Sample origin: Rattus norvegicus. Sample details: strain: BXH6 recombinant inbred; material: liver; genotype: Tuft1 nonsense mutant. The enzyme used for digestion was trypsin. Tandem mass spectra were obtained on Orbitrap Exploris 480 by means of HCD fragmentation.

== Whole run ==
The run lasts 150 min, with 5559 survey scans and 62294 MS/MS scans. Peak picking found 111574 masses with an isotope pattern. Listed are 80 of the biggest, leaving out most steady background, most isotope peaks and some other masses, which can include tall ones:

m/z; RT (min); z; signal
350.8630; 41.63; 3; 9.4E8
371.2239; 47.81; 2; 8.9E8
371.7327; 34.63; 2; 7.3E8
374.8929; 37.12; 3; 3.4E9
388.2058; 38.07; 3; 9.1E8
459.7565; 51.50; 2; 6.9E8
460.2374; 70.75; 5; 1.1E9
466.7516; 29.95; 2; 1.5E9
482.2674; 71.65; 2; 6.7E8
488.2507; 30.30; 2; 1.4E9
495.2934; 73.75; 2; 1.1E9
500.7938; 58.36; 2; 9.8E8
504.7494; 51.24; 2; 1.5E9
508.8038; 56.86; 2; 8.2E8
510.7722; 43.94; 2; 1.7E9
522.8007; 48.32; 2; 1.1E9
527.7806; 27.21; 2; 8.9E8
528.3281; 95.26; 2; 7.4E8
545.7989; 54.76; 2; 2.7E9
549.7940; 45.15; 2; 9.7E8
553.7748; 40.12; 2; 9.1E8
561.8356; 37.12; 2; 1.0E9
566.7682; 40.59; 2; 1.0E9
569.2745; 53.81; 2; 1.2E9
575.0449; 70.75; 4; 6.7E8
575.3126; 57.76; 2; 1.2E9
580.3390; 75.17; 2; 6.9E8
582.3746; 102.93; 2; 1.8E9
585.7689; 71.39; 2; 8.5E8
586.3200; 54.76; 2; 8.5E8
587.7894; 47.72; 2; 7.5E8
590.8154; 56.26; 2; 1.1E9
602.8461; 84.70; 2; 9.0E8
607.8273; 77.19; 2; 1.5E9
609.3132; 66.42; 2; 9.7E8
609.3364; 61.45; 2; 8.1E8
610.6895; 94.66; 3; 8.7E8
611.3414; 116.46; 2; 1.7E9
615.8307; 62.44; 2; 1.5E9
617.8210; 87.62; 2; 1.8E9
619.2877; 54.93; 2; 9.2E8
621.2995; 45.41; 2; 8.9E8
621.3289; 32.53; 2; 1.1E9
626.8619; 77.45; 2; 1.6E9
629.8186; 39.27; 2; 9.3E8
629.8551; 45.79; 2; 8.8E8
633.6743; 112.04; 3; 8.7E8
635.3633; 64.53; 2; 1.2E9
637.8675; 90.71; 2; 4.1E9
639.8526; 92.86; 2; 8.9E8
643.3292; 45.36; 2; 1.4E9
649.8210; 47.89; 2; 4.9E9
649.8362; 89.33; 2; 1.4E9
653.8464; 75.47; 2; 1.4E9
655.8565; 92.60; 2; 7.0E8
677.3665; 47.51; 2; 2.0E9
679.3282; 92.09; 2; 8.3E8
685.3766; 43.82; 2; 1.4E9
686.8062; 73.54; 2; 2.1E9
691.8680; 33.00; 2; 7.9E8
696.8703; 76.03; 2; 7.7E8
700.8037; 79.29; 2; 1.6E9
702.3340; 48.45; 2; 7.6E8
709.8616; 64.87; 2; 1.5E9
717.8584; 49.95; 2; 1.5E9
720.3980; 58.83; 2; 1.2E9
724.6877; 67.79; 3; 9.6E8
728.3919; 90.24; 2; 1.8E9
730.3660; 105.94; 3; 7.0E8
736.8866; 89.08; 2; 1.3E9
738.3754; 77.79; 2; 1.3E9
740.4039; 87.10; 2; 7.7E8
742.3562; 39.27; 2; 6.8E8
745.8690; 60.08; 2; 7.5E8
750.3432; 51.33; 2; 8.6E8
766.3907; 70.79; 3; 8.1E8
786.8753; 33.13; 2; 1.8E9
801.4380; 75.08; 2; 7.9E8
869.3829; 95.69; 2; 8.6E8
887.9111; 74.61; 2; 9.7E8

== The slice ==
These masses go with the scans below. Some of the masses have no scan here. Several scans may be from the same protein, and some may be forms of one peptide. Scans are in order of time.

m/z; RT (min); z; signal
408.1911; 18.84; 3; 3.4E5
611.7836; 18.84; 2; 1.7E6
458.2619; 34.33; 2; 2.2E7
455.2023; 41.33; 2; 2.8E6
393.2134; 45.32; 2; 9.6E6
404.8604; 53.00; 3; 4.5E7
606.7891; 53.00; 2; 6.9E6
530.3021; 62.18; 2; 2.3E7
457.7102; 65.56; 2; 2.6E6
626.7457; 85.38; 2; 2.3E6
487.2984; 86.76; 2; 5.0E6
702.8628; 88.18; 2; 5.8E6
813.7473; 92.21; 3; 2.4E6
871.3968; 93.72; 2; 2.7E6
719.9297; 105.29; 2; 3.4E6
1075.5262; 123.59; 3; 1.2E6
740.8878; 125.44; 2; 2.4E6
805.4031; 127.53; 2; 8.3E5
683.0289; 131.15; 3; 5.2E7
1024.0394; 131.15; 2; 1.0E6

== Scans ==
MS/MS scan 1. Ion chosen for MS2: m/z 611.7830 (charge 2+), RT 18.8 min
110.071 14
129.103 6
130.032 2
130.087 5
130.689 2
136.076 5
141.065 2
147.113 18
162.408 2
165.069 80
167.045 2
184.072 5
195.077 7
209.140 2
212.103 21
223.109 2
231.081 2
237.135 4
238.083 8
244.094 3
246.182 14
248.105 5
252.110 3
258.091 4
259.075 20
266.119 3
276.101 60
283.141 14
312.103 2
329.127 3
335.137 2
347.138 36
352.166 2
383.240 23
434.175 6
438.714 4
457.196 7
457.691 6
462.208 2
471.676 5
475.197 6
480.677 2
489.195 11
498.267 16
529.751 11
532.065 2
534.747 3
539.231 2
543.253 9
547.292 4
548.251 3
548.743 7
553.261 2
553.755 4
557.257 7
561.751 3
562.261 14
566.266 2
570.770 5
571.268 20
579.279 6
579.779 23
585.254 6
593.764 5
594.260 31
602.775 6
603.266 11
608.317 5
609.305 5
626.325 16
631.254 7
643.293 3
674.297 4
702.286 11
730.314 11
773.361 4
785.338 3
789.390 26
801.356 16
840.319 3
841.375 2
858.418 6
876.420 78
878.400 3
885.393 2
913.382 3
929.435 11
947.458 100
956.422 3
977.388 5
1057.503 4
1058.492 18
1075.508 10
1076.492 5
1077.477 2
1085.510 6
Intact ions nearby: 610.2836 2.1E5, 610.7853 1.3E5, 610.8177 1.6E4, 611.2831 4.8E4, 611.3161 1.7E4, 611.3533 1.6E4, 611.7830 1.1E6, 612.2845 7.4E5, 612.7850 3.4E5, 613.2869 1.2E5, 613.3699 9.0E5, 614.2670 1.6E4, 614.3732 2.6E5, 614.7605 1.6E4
Sequence: M[+15.9949]QASYQDHVK
Probability: 0.99
Protein: Ribosome-binding protein 1 (Rrbp1, F1M853)
Peak identities:
  147.113 y1 +K
  246.182 y2 +V
  383.240 y3 +H
  498.267 y4 +D
  626.325 y5 +Q
  789.390 y6 +Y
  876.420 y7 +S
  438.714 y7^2
  947.458 y8 +A
  1075.508 y9 +Q
  276.101 b2 +M[+15.9949]Q
  347.138 b3 +A
  434.175 b4 +S
  840.319 b7 +YQD
  489.195 b8^2 +H
  129.103 y1-18
  130.087 y1-17
  608.317 y5-18
  609.305 y5-17
  858.418 y7-18
  1057.503 y9-18
  1058.492 y9-17
  529.751 y9-17^2
  212.103 b2-64
  258.091 b2-18
  259.075 b2-17
  283.141 b3-64
  329.127 b3-18
  913.382 b8-64
  480.677 b8-17^2
  248.105 a2
  579.779 p-64^2
  602.775 p-18^2
  603.266 p-17^2
  209.140 internal HV-28
  237.135 internal HV
  244.094 internal QD
  110.071 imm(H)
  136.076 imm(Y)

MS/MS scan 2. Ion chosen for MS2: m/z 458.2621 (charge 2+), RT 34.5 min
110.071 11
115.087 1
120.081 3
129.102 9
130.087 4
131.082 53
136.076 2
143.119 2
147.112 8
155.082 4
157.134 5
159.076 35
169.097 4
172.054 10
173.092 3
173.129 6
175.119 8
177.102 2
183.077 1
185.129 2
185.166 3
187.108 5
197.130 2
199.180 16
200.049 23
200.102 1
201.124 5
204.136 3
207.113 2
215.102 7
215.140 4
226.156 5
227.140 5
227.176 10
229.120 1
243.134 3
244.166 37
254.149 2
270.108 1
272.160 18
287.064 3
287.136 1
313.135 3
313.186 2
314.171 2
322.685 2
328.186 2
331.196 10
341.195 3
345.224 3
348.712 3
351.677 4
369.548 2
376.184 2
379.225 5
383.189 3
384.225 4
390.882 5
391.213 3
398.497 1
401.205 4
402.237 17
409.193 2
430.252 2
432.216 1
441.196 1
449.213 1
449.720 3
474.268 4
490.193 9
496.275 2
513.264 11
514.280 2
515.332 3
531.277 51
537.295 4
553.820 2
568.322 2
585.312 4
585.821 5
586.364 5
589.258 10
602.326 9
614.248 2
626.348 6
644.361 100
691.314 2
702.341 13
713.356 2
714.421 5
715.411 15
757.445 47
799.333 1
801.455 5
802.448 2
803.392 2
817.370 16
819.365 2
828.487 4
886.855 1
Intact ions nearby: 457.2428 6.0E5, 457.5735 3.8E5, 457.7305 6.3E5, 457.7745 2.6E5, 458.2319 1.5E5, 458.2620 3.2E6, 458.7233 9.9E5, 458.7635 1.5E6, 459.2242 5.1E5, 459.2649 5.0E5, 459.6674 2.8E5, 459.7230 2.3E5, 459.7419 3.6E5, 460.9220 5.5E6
Sequence: SAILEASPK
Probability: 0.99
Protein: Ribosome-binding protein 1 (Rrbp1, F1M853)
Peak identities:
  147.112 y1 +K
  244.166 y2 +P
  331.196 y3 +S
  402.237 y4 +A
  531.277 y5 +E
  644.361 y6 +L
  322.685 y6^2
  757.445 y7 +I
  379.225 y7^2
  828.487 y8 +A
  159.076 b2 +SA
  272.160 b3 +I
  514.280 b5 +LE
  129.102 y1-18
  130.087 y1-17
  226.156 y2-18
  227.140 y2-17
  313.186 y3-18
  314.171 y3-17
  384.225 y4-18
  513.264 y5-18
  626.348 y6-18
  254.149 b3-18
  496.275 b5-18
  131.082 a2
  157.134 internal AI-28
  185.129 internal AI
  199.180 internal IL-28
  215.140 internal LE-28
  227.176 internal IL
  243.134 internal LE
  401.205 internal LEAS
Looks chimeric with: VDLVC[+45.9877]HGK/2 at m/z 458.72, with y2 204.136, b2 215.102, b3 328.186, y3 341.195, y4 490.193, y5 589.258, y6 702.341, y7 817.370

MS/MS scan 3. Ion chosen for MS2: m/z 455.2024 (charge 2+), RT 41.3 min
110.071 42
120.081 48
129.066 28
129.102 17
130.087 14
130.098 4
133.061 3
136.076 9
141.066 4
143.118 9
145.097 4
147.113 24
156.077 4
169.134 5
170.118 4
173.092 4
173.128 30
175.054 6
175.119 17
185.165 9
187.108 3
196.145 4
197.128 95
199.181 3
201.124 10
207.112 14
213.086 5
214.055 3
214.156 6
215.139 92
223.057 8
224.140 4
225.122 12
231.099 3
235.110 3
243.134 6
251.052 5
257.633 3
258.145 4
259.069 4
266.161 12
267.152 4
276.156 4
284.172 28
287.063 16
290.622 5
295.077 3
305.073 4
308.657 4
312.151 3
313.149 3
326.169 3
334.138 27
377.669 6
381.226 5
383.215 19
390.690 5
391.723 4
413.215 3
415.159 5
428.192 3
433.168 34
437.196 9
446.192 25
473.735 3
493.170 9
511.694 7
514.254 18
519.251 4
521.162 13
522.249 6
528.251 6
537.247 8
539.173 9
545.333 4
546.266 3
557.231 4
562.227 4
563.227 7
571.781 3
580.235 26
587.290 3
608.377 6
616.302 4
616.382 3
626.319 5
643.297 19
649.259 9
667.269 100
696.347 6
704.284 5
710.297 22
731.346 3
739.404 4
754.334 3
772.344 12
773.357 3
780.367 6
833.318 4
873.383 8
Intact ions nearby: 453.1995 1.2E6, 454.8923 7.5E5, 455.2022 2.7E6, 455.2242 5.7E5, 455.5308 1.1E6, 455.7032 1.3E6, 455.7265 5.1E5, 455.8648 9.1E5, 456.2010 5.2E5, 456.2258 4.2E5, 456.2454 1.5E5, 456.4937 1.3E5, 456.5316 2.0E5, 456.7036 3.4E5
Sequence: EISFC[+45.9877]HK
Probability: 0.99
Protein: Cytosolic Fe-S cluster assembly factor NUBP1 (Nubp1, Q5I0L4)
Peak identities:
  147.113 y1 +K
  284.172 y2 +H
  433.168 y3 +C[+45.9877]
  580.235 y4 +F
  290.622 y4^2
  667.269 y5 +S
  334.138 y5^2
  243.134 b2 +EI
  129.102 y1-18
  130.087 y1-17
  266.161 y2-18
  415.159 y3-18
  562.227 y4-18
  649.259 y5-18
  225.122 b2-18
  215.139 a2
  446.192 p-18^2
  173.128 internal IS-28
  201.124 internal IS
  207.112 internal SF-28
  235.110 internal SF
  259.069 internal C[+45.9877]H-28
  287.063 internal C[+45.9877]H
  521.162 internal SFC[+45.9877]H
  110.071 imm(H)
  120.081 imm(F)
Looks chimeric with: QLTC[+45.9877]TEEMAHR/3 at m/z 455.53, with y1 175.119, y3 383.215, y4 514.254, y5 643.297, y6 772.344, y7 873.383

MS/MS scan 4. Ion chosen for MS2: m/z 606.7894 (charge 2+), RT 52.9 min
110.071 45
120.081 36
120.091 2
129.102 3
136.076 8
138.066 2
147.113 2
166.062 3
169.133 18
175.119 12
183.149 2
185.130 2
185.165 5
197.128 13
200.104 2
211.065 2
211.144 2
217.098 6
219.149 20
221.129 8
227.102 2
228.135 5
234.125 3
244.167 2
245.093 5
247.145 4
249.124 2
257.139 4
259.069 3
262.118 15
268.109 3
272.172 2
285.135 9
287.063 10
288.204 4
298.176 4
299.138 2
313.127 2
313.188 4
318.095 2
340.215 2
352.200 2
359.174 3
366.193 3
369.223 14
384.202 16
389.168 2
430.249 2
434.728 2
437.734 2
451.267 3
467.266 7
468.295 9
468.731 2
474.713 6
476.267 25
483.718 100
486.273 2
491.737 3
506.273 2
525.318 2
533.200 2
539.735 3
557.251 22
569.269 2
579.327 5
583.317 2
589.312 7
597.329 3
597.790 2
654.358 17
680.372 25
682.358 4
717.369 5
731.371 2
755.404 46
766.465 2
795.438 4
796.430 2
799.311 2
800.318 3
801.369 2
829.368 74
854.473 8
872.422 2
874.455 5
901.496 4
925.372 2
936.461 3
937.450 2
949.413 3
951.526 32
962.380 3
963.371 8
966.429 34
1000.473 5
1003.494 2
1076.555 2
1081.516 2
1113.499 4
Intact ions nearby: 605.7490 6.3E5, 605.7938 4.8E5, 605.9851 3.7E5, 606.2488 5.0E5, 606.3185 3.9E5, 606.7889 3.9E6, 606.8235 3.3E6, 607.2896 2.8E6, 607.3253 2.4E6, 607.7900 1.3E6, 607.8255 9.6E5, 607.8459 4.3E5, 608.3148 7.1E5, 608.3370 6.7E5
Sequence: VFHC[+45.9877]TQYIR
Probability: 0.99
Protein: Phenylalanine-4-hydroxylase (Pah, P04176)
Peak identities:
  175.119 y1 +R
  288.204 y2 +I
  451.267 y3 +Y
  579.327 y4 +Q
  680.372 y5 +T
  829.368 y6 +C[+45.9877]
  966.429 y7 +H
  483.718 y7^2
  1113.499 y8 +F
  557.251 y8^2
  247.145 b2 +VF
  384.202 b3 +H
  533.200 b4 +C[+45.9877]
  925.372 b7 +TQY
  474.713 y7-18^2
  366.193 b3-18
  219.149 a2
  257.139 internal FH-28
  259.069 internal HC[+45.9877]-28
  285.135 internal FH
  287.063 internal HC[+45.9877]
  110.071 imm(H)
  120.081 imm(F)
  136.076 imm(Y)
Looks chimeric with: FNPVTGEVPPR/2 at m/z 606.83, with b2 262.118, y2 272.172, b3 359.174, y3 369.223, y4 468.295, y6 654.358, y7 755.404, y8 854.473, y9 951.526

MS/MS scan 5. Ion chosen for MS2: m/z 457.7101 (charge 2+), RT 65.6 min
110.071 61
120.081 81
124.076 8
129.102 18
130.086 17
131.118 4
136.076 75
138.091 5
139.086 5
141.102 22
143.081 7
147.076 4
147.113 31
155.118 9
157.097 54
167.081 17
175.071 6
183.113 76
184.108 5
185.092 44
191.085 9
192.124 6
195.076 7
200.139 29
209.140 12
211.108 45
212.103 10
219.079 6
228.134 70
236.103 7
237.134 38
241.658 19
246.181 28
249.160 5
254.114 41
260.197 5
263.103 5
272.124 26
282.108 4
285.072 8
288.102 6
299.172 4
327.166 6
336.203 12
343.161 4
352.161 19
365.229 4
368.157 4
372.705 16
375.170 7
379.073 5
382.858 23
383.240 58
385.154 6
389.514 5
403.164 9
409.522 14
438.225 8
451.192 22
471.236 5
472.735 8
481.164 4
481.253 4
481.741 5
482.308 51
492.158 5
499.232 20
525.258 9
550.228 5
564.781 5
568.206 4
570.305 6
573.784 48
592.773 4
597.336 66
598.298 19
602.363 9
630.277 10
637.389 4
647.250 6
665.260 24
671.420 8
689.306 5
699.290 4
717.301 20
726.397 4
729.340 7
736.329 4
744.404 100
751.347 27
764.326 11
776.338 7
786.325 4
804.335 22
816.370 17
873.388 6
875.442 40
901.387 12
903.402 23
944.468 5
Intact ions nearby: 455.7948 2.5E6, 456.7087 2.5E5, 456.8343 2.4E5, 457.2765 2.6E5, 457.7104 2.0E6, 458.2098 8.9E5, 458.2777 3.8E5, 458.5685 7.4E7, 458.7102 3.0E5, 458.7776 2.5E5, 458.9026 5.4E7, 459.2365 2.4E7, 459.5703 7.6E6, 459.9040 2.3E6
Sequence: YC[+45.9877]DNLLK
Probability: 0.85
Could also be: something unlisted (0.15)
Protein: Cullin 2 (Cul2, D4A0H4)
Peak identities:
  147.113 y1 +K
  260.197 y2 +L
  602.363 y5 +DNL
  751.347 y6 +C[+45.9877]
  129.102 y1-18
  130.086 y1-17
  285.072 a2
  136.076 imm(Y)

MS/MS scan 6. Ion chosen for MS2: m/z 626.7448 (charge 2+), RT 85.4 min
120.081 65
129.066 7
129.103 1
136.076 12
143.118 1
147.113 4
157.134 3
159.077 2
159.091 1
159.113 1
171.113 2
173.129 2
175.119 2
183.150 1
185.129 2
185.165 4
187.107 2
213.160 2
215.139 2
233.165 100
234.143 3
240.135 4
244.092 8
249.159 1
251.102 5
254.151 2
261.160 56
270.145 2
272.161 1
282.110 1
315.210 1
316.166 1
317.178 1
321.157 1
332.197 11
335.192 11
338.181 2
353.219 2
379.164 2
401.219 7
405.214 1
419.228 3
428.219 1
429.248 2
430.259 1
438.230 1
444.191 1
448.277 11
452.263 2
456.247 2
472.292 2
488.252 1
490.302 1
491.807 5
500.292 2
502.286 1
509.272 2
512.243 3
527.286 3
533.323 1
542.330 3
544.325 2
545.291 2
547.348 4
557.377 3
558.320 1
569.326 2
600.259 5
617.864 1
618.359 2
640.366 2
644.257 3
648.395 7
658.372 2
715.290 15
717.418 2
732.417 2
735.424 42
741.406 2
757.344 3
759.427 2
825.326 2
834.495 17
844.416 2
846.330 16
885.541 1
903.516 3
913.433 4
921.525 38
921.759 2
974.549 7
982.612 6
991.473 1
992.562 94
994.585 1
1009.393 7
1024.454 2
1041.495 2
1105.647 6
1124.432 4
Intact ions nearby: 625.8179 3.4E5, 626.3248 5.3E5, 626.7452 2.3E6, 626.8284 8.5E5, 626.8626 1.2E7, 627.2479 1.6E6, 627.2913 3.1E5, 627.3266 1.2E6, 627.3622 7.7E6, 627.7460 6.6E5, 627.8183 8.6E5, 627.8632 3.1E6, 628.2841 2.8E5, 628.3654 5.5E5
Sequence: GADYMDC[+45.9877]LYR
Probability: 0.90
Protein: Cullin 2 (Cul2, D4A0H4)
Peak identities:
  175.119 y1 +R
  338.181 y2 +Y
  600.259 y4 +C[+45.9877]L
  715.290 y5 +D
  846.330 y6 +M
  1009.393 y7 +Y
  129.066 b2 +GA
  244.092 b3 +D
  321.157 y2-17
  136.076 imm(Y)
Looks chimeric with: FLASVSTVLTSK/2 at m/z 626.86, with y1 147.113, y2 234.143, b2 261.160, b3 332.197, y3 335.192, b4 419.228, y4 448.277, y5 547.348, y6 648.395, y7 735.424, y8 834.495, y9 921.525, y10 992.562, y11 1105.647

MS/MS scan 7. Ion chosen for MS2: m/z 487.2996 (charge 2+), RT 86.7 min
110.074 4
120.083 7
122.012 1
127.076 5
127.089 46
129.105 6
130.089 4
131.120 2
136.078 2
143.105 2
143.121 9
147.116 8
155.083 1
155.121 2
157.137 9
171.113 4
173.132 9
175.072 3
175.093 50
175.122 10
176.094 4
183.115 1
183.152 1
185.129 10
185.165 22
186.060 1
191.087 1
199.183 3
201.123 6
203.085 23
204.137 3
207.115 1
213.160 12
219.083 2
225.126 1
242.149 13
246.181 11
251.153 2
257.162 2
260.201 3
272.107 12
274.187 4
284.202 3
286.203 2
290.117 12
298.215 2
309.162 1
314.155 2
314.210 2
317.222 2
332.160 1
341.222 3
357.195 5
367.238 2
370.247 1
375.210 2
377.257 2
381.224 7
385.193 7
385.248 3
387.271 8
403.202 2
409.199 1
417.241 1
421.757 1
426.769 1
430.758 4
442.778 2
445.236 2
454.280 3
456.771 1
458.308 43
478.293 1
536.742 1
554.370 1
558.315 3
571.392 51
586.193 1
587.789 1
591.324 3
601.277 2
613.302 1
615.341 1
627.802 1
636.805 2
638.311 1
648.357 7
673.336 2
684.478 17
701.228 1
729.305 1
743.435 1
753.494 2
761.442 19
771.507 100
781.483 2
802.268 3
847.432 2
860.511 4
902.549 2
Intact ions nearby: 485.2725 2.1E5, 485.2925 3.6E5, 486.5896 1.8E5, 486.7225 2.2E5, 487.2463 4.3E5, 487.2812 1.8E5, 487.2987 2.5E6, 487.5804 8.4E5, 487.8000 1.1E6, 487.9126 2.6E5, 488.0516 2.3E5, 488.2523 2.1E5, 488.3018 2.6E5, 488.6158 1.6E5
Sequence: AMSLIALVR
Probability: 0.99
Protein: Transmembrane protein 135 (Tmem135, Q5U4F4)
Peak identities:
  274.187 y2 +VR
  387.271 y3 +L
  458.308 y4 +A
  571.392 y5 +I
  286.203 y5^2
  684.478 y6 +L
  771.507 y7 +S
  902.549 y8 +M
  203.085 b2 +AM
  290.117 b3 +S
  403.202 b4 +L
  257.162 y2-17
  370.247 y3-17
  554.370 y5-17
  753.494 y7-18
  377.257 y7-18^2
  442.778 y8-18^2
  272.107 b3-18
  385.193 b4-18
  478.293 p-18^2
  183.115 internal SL-18
  185.129 internal IA
  185.165 internal LV-28
  201.123 internal SL
  213.160 internal LV
  298.215 internal LIA
  314.210 internal SLI

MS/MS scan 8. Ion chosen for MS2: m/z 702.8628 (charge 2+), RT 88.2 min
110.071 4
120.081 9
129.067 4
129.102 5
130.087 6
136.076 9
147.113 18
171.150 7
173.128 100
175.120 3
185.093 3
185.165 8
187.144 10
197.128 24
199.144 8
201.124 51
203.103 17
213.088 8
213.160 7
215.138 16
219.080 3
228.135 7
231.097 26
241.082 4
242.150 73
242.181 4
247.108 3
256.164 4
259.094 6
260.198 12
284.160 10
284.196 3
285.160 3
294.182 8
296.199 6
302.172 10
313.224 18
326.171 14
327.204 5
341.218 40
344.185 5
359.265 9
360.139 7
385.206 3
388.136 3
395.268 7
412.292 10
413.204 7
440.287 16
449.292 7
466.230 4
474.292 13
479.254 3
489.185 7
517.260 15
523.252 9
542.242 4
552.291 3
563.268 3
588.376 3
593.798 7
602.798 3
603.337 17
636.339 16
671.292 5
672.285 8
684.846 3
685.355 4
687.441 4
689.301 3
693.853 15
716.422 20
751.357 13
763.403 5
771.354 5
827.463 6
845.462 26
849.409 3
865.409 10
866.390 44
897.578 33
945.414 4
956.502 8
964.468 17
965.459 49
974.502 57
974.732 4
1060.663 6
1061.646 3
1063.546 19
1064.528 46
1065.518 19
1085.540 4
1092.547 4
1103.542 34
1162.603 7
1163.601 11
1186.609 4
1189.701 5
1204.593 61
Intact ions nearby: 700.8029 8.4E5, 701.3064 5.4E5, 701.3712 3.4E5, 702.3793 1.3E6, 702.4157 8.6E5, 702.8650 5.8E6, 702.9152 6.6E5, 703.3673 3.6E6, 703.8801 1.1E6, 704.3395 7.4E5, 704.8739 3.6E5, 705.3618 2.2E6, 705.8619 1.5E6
Sequence: SLTEEEIEDVLK
Probability: 0.99
Protein: Arylamine N-acetyltransferase 1 (Nat1, P50297) (or a close relative)
Peak identities:
  147.113 y1 +K
  260.198 y2 +L
  359.265 y3 +V
  474.292 y4 +D
  603.337 y5 +E
  716.422 y6 +I
  845.462 y7 +E
  974.502 y8 +E
  1103.542 y9 +E
  1204.593 y10 +T
  602.798 y10^2
  201.124 b2 +SL
  302.172 b3 +T
  689.301 b6 +EEE
  129.102 y1-18
  130.087 y1-17
  827.463 y7-18
  956.502 y8-18
  1085.540 y9-18
  593.798 y10-18^2
  284.160 b3-18
  413.204 b4-18
  542.242 b5-18
  671.292 b6-18
  173.128 a2
  693.853 p-18^2
  326.171 internal LTE-18
  344.185 internal LTE
  360.139 internal TEE
  388.136 internal EEE
  489.185 internal TEEE
Looks chimeric with: GALVVVNDLGGDFK/2 at m/z 702.38, with b2 129.067, b3 242.150, y2 294.182, b4 341.218, b5 440.287, y4 466.230, y5 523.252, y6 636.339, y8 865.409, y9 964.468, y10 1063.546

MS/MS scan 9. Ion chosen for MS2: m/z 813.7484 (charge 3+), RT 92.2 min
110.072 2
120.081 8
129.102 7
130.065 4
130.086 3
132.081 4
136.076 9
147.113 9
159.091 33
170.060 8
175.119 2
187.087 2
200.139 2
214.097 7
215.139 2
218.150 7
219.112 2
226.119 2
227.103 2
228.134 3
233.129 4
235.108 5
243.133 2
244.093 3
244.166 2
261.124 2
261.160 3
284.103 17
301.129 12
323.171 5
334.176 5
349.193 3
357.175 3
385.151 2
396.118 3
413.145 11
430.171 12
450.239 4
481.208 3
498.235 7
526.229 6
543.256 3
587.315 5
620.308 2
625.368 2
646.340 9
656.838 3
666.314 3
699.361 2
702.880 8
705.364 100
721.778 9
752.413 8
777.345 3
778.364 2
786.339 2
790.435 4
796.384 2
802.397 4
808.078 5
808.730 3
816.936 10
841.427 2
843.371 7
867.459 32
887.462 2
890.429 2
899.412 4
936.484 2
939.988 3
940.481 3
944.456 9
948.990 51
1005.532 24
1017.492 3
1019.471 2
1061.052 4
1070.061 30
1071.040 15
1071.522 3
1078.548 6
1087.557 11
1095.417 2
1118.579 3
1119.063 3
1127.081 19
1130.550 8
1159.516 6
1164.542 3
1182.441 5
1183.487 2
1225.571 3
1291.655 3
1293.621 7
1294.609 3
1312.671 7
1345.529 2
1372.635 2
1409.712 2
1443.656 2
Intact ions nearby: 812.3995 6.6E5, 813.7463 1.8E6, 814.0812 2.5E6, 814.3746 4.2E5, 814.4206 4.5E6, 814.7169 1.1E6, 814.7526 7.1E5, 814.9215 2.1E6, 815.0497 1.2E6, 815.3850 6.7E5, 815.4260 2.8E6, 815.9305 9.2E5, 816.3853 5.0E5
Sequence: WNELYTEVLGRPTTLSETMAK
Probability: 0.99
Protein: UDP-glucuronosyltransferase (Ugt2b34l1, F1LTB8)
Peak identities:
  147.113 y1 +K
  218.150 y2 +A
  349.193 y3 +M
  450.239 y4 +T
  666.314 y6 +SE
  1078.548 y10
  646.340 y12^2 +GR
  702.880 y13^2 +L
  752.413 y14^2 +V
  816.936 y15^2 +E
  867.459 y16^2 +T
  948.990 y17^2 +Y
  1005.532 y18^2 +L
  1070.061 y19^2 +E
  1127.081 y20^2 +N
  301.129 b2 +WN
  430.171 b3 +E
  543.256 b4 +L
  887.462 b15^2
  129.102 y1-18
  130.086 y1-17
  200.139 y2-18
  939.988 y17-18^2
  940.481 y17-17^2
  1061.052 y19-18^2
  284.103 b2-17
  413.145 b3-17
  526.229 b4-17
  1130.550 b9-18
  808.078 p-17^3
  215.139 internal TL
  243.133 internal EL
  244.093 internal NE
  357.175 internal NEL
  136.076 imm(Y)
  159.091 imm(W)

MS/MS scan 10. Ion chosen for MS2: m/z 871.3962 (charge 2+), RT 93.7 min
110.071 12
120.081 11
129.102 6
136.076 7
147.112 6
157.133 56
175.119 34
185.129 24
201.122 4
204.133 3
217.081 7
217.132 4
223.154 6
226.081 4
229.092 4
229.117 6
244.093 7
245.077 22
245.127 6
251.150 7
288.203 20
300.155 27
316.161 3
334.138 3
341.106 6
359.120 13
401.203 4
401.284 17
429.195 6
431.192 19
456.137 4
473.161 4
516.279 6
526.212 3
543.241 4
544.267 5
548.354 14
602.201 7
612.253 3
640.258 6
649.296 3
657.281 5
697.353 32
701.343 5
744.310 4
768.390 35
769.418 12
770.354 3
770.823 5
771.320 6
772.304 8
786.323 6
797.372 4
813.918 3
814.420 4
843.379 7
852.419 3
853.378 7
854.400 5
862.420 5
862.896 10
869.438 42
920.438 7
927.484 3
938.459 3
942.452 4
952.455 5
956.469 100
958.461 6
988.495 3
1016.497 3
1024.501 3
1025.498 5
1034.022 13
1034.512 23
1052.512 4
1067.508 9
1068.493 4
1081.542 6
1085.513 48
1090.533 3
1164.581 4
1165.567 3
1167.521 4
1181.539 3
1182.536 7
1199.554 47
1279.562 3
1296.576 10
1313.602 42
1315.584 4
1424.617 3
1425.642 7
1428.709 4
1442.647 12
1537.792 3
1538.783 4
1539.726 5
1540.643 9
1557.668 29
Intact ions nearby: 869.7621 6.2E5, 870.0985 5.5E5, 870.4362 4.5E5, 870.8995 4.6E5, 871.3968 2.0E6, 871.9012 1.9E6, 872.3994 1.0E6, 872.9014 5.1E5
Sequence: AIDENNESTAC[+45.9877]FLIR
Probability: 0.99
Protein: Ankyrin repeat and FYVE domain containing 1 (Ankfy1, A0A8I5Y6Q8)
Peak identities:
  175.119 y1 +R
  288.203 y2 +I
  401.284 y3 +L
  548.354 y4 +F
  697.353 y5 +C[+45.9877]
  768.390 y6 +A
  869.438 y7 +T
  956.469 y8 +S
  1085.513 y9 +E
  1199.554 y10 +N
  1313.602 y11 +N
  1442.647 y12 +E
  1557.668 y13 +D
  185.129 b2 +AI
  300.155 b3 +D
  429.195 b4 +E
  543.241 b5 +N
  657.281 b6 +N
  786.323 b7 +E
  852.419 y7-17
  938.459 y8-18
  1067.508 y9-18
  1068.493 y9-17
  1181.539 y10-18
  1182.536 y10-17
  1296.576 y11-17
  1540.643 y13-17
  770.823 y13-17^2
  526.212 b5-17
  640.258 b6-17
  157.133 a2
  401.203 a4
  201.122 internal ID-28
  217.081 internal ES
  226.081 internal EN-18
  229.092 internal NN
  229.117 internal ID
  244.093 internal EN
  245.077 internal DE
  359.120 internal DEN
  473.161 internal DENN
  120.081 imm(F)
  771.320 y13-17^2 isotope

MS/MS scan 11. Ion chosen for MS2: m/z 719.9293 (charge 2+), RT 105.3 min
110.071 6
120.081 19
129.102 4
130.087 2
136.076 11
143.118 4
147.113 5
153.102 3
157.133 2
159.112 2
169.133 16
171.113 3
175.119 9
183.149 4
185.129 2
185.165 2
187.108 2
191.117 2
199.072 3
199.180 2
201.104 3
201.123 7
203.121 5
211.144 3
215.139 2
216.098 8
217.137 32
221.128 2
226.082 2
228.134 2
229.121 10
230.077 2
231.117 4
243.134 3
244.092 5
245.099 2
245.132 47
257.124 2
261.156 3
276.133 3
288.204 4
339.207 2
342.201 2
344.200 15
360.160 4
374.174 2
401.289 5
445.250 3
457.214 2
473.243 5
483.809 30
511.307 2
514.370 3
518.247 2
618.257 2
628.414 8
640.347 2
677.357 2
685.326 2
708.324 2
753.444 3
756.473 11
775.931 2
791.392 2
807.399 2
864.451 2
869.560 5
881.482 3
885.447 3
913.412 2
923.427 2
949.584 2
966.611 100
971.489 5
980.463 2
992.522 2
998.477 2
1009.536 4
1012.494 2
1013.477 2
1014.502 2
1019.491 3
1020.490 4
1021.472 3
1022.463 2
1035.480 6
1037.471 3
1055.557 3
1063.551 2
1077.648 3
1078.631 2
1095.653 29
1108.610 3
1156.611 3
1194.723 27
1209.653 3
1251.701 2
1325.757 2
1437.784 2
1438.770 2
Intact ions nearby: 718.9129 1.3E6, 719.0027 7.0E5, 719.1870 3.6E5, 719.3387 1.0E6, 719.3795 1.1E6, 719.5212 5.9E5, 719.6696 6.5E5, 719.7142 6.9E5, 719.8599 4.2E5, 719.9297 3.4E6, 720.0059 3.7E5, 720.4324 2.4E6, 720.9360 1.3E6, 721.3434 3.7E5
Sequence: LMVEPLQNILIR
Probability: 0.99
Protein: Cullin 2 (Cul2, D4A0H4)
Peak identities:
  175.119 y1 +R
  288.204 y2 +I
  401.289 y3 +L
  514.370 y4 +I
  628.414 y5 +N
  756.473 y6 +Q
  869.560 y7 +L
  966.611 y8 +P
  483.809 y8^2
  1095.653 y9 +E
  1194.723 y10 +V
  1325.757 y11 +M
  245.132 b2 +LM
  344.200 b3 +V
  473.243 b4 +E
  949.584 y8-17
  1077.648 y9-18
  1078.631 y9-17
  217.137 a2
  445.250 a4
  183.149 internal PL-28
  203.121 internal MV-28
  211.144 internal PL
  228.134 internal NI
  231.117 internal MV
  360.160 internal MVE
  457.214 internal MVEP

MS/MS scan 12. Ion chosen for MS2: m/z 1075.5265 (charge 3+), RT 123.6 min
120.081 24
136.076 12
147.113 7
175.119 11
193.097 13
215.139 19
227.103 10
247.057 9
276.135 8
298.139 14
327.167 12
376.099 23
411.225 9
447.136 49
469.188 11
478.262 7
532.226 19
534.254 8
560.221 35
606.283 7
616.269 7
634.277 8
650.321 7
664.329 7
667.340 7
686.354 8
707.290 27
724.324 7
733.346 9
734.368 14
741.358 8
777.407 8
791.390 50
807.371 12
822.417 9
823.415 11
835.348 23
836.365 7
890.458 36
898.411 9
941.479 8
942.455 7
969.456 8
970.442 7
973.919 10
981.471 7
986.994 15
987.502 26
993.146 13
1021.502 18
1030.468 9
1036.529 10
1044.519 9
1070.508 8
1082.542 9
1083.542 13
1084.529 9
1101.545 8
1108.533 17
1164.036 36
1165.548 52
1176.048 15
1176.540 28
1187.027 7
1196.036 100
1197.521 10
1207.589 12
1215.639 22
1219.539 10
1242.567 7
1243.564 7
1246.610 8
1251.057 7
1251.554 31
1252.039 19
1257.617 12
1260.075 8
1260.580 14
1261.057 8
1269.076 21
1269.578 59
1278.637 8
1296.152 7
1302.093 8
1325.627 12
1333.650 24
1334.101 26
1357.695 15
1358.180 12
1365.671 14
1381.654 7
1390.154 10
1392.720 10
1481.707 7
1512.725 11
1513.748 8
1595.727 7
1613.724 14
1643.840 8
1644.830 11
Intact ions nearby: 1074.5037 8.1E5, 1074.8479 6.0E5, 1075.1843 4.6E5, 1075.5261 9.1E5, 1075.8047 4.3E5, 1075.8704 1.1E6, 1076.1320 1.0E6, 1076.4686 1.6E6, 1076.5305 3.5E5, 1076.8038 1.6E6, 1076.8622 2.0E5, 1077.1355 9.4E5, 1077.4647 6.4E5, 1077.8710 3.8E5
Sequence: EIEDFVQSSGEHGVVVFSLGSMVGSLTEER
Probability: 0.90
Protein: UDP-glucuronosyltransferase (Ugt2b34l1, F1LTB8)
Peak identities:
  175.119 y1 +R
  534.254 y4 +TEE
  734.368 y6 +SL
  791.390 y7 +G
  890.458 y8 +V
  1021.502 y9 +M
  1108.533 y10 +S
  1165.548 y11 +G
  1278.637 y12 +L
  1365.671 y13 +S
  1512.725 y14 +F
  1246.610 y24^2
  1296.152 y25^2 +V
  634.277 b5
  733.346 b6 +V
  1613.724 b15
  807.371 b15^2
  469.188 b4-18
  616.269 b5-18
  1595.727 b15-18
  215.139 a2
  120.081 imm(F)

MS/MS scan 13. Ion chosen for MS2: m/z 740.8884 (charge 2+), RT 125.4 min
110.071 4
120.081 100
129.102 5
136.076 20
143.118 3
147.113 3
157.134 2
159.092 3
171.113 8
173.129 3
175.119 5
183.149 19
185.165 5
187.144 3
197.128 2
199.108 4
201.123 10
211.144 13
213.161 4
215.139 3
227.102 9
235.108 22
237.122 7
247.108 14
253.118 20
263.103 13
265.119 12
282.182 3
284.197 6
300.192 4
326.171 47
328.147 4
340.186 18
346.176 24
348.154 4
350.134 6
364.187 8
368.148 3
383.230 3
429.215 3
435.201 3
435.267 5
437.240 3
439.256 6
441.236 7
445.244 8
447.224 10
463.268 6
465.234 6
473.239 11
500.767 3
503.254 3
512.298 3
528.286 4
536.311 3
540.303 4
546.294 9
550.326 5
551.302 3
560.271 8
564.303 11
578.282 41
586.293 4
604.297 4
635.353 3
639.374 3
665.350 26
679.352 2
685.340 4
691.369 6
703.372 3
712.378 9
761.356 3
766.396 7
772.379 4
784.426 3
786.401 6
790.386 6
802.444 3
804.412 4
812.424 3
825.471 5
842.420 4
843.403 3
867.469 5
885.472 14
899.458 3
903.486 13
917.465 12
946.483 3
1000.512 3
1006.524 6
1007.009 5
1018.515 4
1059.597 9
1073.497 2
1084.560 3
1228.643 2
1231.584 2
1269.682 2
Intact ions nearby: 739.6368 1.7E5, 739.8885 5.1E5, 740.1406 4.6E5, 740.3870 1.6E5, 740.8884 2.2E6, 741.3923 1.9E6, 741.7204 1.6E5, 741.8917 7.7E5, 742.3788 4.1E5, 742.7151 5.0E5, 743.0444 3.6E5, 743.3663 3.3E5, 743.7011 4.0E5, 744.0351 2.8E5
Sequence: YTVVTPELPIDFS
Probability: 0.99
Protein: Transmembrane protein 135 (Tmem135, Q5U4F4)
Peak identities:
  253.118 y2 +FS
  368.148 y3 +D
  578.282 y5 +PI
  691.369 y6 +L
  917.465 y8 +PE
  1018.515 y9 +T
  265.119 b2 +YT
  364.187 b3 +V
  564.303 b5 +VT
  790.386 b7 +PE
  903.486 b8 +L
  1228.643 b11 +PID
  235.108 y2-18
  350.134 y3-18
  560.271 y5-18
  899.458 y8-18
  1000.512 y9-18
  247.108 b2-18
  346.176 b3-18
  445.244 b4-18
  546.294 b5-18
  772.379 b7-18
  885.472 b8-18
  237.122 a2
  536.311 a5
  171.113 internal TP-28
  173.129 internal TV-28
  183.149 internal LP-28
  199.108 internal TP
  201.123 internal TV
  211.144 internal LP
  227.102 internal PE
  263.103 internal DF
  282.182 internal TVV-18
  300.192 internal TVV
  326.171 internal PID
  340.186 internal PEL
  437.240 internal PELP
  439.256 internal LPID
  441.236 internal TPEL
  473.239 internal PIDF
  550.326 internal PELPI
  665.350 internal PELPID
  120.081 imm(F)
  136.076 imm(Y)

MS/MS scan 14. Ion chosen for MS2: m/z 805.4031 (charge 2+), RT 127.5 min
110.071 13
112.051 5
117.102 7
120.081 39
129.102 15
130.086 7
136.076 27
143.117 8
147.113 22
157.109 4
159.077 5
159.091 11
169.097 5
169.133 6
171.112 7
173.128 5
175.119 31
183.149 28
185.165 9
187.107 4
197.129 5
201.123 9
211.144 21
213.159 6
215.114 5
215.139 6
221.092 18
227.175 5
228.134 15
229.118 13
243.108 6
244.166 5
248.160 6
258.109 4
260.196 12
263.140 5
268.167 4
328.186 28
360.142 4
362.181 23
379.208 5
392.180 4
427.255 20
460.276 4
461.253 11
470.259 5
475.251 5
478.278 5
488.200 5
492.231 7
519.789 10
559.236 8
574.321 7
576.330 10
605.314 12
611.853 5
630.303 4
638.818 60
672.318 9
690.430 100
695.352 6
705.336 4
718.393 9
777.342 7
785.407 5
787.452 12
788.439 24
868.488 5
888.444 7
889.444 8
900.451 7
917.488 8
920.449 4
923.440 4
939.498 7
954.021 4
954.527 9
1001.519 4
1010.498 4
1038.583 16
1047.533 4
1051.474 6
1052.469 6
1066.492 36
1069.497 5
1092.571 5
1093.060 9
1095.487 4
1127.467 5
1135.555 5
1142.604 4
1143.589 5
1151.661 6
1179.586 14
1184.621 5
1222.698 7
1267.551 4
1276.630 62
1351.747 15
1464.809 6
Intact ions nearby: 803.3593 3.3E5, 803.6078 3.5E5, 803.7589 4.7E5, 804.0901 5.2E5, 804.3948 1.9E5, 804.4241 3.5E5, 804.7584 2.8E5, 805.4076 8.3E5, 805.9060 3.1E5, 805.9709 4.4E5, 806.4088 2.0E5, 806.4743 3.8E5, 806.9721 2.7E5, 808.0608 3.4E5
Sequence: YGIPLC[+45.9877]QAILDETK
Probability: 0.99
Protein: Annexin A1 (Anxa1, P07150)
Peak identities:
  147.113 y1 +K
  248.160 y2 +T
  492.231 y4 +DE
  605.314 y5 +L
  718.393 y6 +I
  917.488 y8 +QA
  1066.492 y9 +C[+45.9877]
  1179.586 y10 +L
  1276.630 y11 +P
  638.818 y11^2
  695.352 y12^2 +I
  221.092 b2 +YG
  129.102 y1-18
  130.086 y1-17
  630.303 y11-17^2
  268.167 internal GIP
  360.142 internal PLC[+45.9877]
  488.200 internal PLC[+45.9877]Q
  559.236 internal PLC[+45.9877]QA
  672.318 internal PLC[+45.9877]QAI
  136.076 imm(Y)

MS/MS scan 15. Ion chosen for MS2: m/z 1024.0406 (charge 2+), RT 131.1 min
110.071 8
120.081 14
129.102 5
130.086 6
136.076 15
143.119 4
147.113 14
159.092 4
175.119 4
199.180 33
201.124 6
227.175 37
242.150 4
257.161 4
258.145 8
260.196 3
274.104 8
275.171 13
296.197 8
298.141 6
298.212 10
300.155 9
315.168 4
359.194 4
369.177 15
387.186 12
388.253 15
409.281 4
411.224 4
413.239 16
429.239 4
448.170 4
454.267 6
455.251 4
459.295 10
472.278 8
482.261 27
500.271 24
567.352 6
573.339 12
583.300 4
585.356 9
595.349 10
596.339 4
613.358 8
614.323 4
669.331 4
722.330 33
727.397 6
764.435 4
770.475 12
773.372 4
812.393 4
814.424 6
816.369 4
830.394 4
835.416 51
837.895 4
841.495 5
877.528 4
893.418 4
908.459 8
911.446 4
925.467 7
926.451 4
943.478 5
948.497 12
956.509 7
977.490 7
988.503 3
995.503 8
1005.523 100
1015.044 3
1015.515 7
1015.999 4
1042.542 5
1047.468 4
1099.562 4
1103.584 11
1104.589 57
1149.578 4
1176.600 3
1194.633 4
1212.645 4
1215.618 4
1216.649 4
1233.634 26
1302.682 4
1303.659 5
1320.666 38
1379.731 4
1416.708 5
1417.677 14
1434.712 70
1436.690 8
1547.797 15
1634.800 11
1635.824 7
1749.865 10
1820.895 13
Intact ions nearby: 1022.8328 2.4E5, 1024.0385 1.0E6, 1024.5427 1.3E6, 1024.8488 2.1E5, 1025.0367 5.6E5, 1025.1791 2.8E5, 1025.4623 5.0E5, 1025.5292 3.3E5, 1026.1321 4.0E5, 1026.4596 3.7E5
Sequence: ILADSINSEVGILC[+45.9877]NALQK
Probability: 0.99
Protein: Phenylalanine-4-hydroxylase (Pah, P04176)
Peak identities:
  147.113 y1 +K
  275.171 y2 +Q
  388.253 y3 +L
  459.295 y4 +A
  573.339 y5 +N
  722.330 y6 +C[+45.9877]
  835.416 y7 +L
  948.497 y8 +I
  1005.523 y9 +G
  1104.589 y10 +V
  1233.634 y11 +E
  1320.666 y12 +S
  1434.712 y13 +N
  1547.797 y14 +I
  1749.865 y16 +DS
  1820.895 y17 +A
  227.175 b2 +IL
  298.212 b3 +A
  413.239 b4 +D
  500.271 b5 +S
  613.358 b6 +I
  727.397 b7 +N
  814.424 b8 +S
  943.478 b9 +E
  1042.542 b10 +V
  1099.562 b11 +G
  1212.645 b12 +I
  129.102 y1-18
  130.086 y1-17
  257.161 y2-18
  258.145 y2-17
  988.503 y9-17
  1215.618 y11-18
  1416.708 y13-18
  1417.677 y13-17
  482.261 b5-18
  595.349 b6-18
  925.467 b9-18
  926.451 b9-17
  1194.633 b12-18
  199.180 a2
  472.278 a5
  585.356 a6
  1015.515 p-17^2
  201.124 internal SI
  242.150 internal LQ
  274.104 internal ADS
  300.155 internal LAD
  315.168 internal SIN
  387.186 internal LADS
  448.170 internal LC[+45.9877]NA

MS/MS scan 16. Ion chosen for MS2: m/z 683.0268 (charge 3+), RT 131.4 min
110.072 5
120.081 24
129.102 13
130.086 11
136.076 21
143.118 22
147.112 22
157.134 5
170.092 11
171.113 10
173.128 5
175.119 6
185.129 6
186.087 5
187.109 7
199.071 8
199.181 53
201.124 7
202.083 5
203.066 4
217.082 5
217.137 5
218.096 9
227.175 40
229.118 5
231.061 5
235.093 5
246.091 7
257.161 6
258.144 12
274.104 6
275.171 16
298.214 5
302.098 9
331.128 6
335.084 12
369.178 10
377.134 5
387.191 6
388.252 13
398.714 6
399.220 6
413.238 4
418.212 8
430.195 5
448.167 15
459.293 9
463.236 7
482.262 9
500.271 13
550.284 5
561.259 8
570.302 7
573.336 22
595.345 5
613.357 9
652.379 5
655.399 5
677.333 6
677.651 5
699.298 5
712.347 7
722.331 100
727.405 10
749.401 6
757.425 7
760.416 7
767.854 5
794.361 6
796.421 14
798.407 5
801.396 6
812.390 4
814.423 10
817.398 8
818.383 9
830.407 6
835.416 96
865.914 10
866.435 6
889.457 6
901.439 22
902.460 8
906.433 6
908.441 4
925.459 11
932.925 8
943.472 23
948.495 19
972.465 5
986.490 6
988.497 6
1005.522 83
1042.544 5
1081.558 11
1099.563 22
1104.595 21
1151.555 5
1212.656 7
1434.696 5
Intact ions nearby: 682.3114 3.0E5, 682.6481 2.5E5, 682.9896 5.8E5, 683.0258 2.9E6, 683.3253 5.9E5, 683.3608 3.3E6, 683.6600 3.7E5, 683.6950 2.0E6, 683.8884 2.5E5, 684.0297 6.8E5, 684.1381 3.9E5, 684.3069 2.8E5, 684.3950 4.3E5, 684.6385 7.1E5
The same neutral mass as scan 15, in a different charge state and at about the same time. The peaks in common include that scan's y4, y5, y6, y7, y8, y9, y10 and y13.
Sequence: ILADSINSEVGILC[+45.9877]NALQK
Probability: 0.99
Protein: Phenylalanine-4-hydroxylase (Pah, P04176)
Peak identities:
  147.112 y1 +K
  275.171 y2 +Q
  388.252 y3 +L
  459.293 y4 +A
  573.336 y5 +N
  722.331 y6 +C[+45.9877]
  835.416 y7 +L
  418.212 y7^2
  948.495 y8 +I
  1005.522 y9 +G
  1104.595 y10 +V
  1434.696 y13 +NSE
  227.175 b2 +IL
  298.214 b3 +A
  413.238 b4 +D
  500.271 b5 +S
  613.357 b6 +I
  727.405 b7 +N
  814.423 b8 +S
  943.472 b9 +E
  1042.544 b10 +V
  1099.563 b11 +G
  1212.656 b12 +I
  129.102 y1-18
  130.086 y1-17
  257.161 y2-18
  258.144 y2-17
  818.383 y7-17
  988.497 y9-17
  866.435 y16-18^2
  482.262 b5-18
  595.345 b6-18
  796.421 b8-18
  925.459 b9-18
  1081.558 b11-18
  199.181 a2
  143.118 internal GI-28
  157.134 internal LA-28
  171.113 internal GI
  173.128 internal SI-28
  185.129 internal LA
  186.087 internal NA
  199.071 internal SE-18
  201.124 internal SI
  202.083 internal NS
  203.066 internal DS
  217.082 internal SE
  229.118 internal EV
  274.104 internal ADS
  335.084 internal C[+45.9877]NA
  377.134 internal LC[+45.9877]N
  430.195 internal DSIN
  448.167 internal LC[+45.9877]NA

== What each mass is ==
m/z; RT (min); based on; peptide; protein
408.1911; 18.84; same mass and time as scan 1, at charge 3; M[+15.9949]QASYQDHVK; Rrbp1
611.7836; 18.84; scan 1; M[+15.9949]QASYQDHVK; Rrbp1
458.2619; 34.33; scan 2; SAILEASPK; Rrbp1
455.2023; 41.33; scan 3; EISFC[+45.9877]HK; Nubp1
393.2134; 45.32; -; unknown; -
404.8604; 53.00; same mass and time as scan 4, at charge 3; VFHC[+45.9877]TQYIR; Pah
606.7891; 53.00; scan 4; VFHC[+45.9877]TQYIR; Pah
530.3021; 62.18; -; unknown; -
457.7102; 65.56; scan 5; YC[+45.9877]DNLLK; Cul2
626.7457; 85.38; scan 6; GADYMDC[+45.9877]LYR; Cul2
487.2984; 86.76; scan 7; AMSLIALVR; Tmem135
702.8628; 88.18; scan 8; SLTEEEIEDVLK; Nat1 (or a close relative)
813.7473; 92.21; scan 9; WNELYTEVLGRPTTLSETMAK; Ugt2b34l1
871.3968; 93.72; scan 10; AIDENNESTAC[+45.9877]FLIR; Ankfy1
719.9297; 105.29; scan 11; LMVEPLQNILIR; Cul2
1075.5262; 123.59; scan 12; EIEDFVQSSGEHGVVVFSLGSMVGSLTEER; Ugt2b34l1
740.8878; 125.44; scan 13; YTVVTPELPIDFS; Tmem135
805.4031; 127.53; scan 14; YGIPLC[+45.9877]QAILDETK; Anxa1
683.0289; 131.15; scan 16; ILADSINSEVGILC[+45.9877]NALQK; Pah
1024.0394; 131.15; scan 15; ILADSINSEVGILC[+45.9877]NALQK; Pah

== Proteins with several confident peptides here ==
- Scans 1 and 2: 2 peptides of Ribosome-binding protein 1 (Rrbp1, F1M853). These scans cover residues 167-175 and 812-821 of its 1453 residues.
- Scans 4, 15 and 16: 2 peptides of Phenylalanine-4-hydroxylase (Pah, P04176). These scans cover residues 262-270 and 432-450 of its 453 residues.
- Scans 5, 6 and 11: 3 peptides of Cullin 2 (Cul2, D4A0H4). These scans cover residues 97-106, 150-161 and 394-400 of its 745 residues.
- Scans 7 and 13: 2 peptides of Transmembrane protein 135 (Tmem135, Q5U4F4). These scans cover residues 219-227 and 446-458 of its 458 residues.
- Scans 9 and 12: 2 peptides of UDP-glucuronosyltransferase (Ugt2b34l1, F1LTB8). These scans cover residues 233-253 and 292-321 of its 530 residues.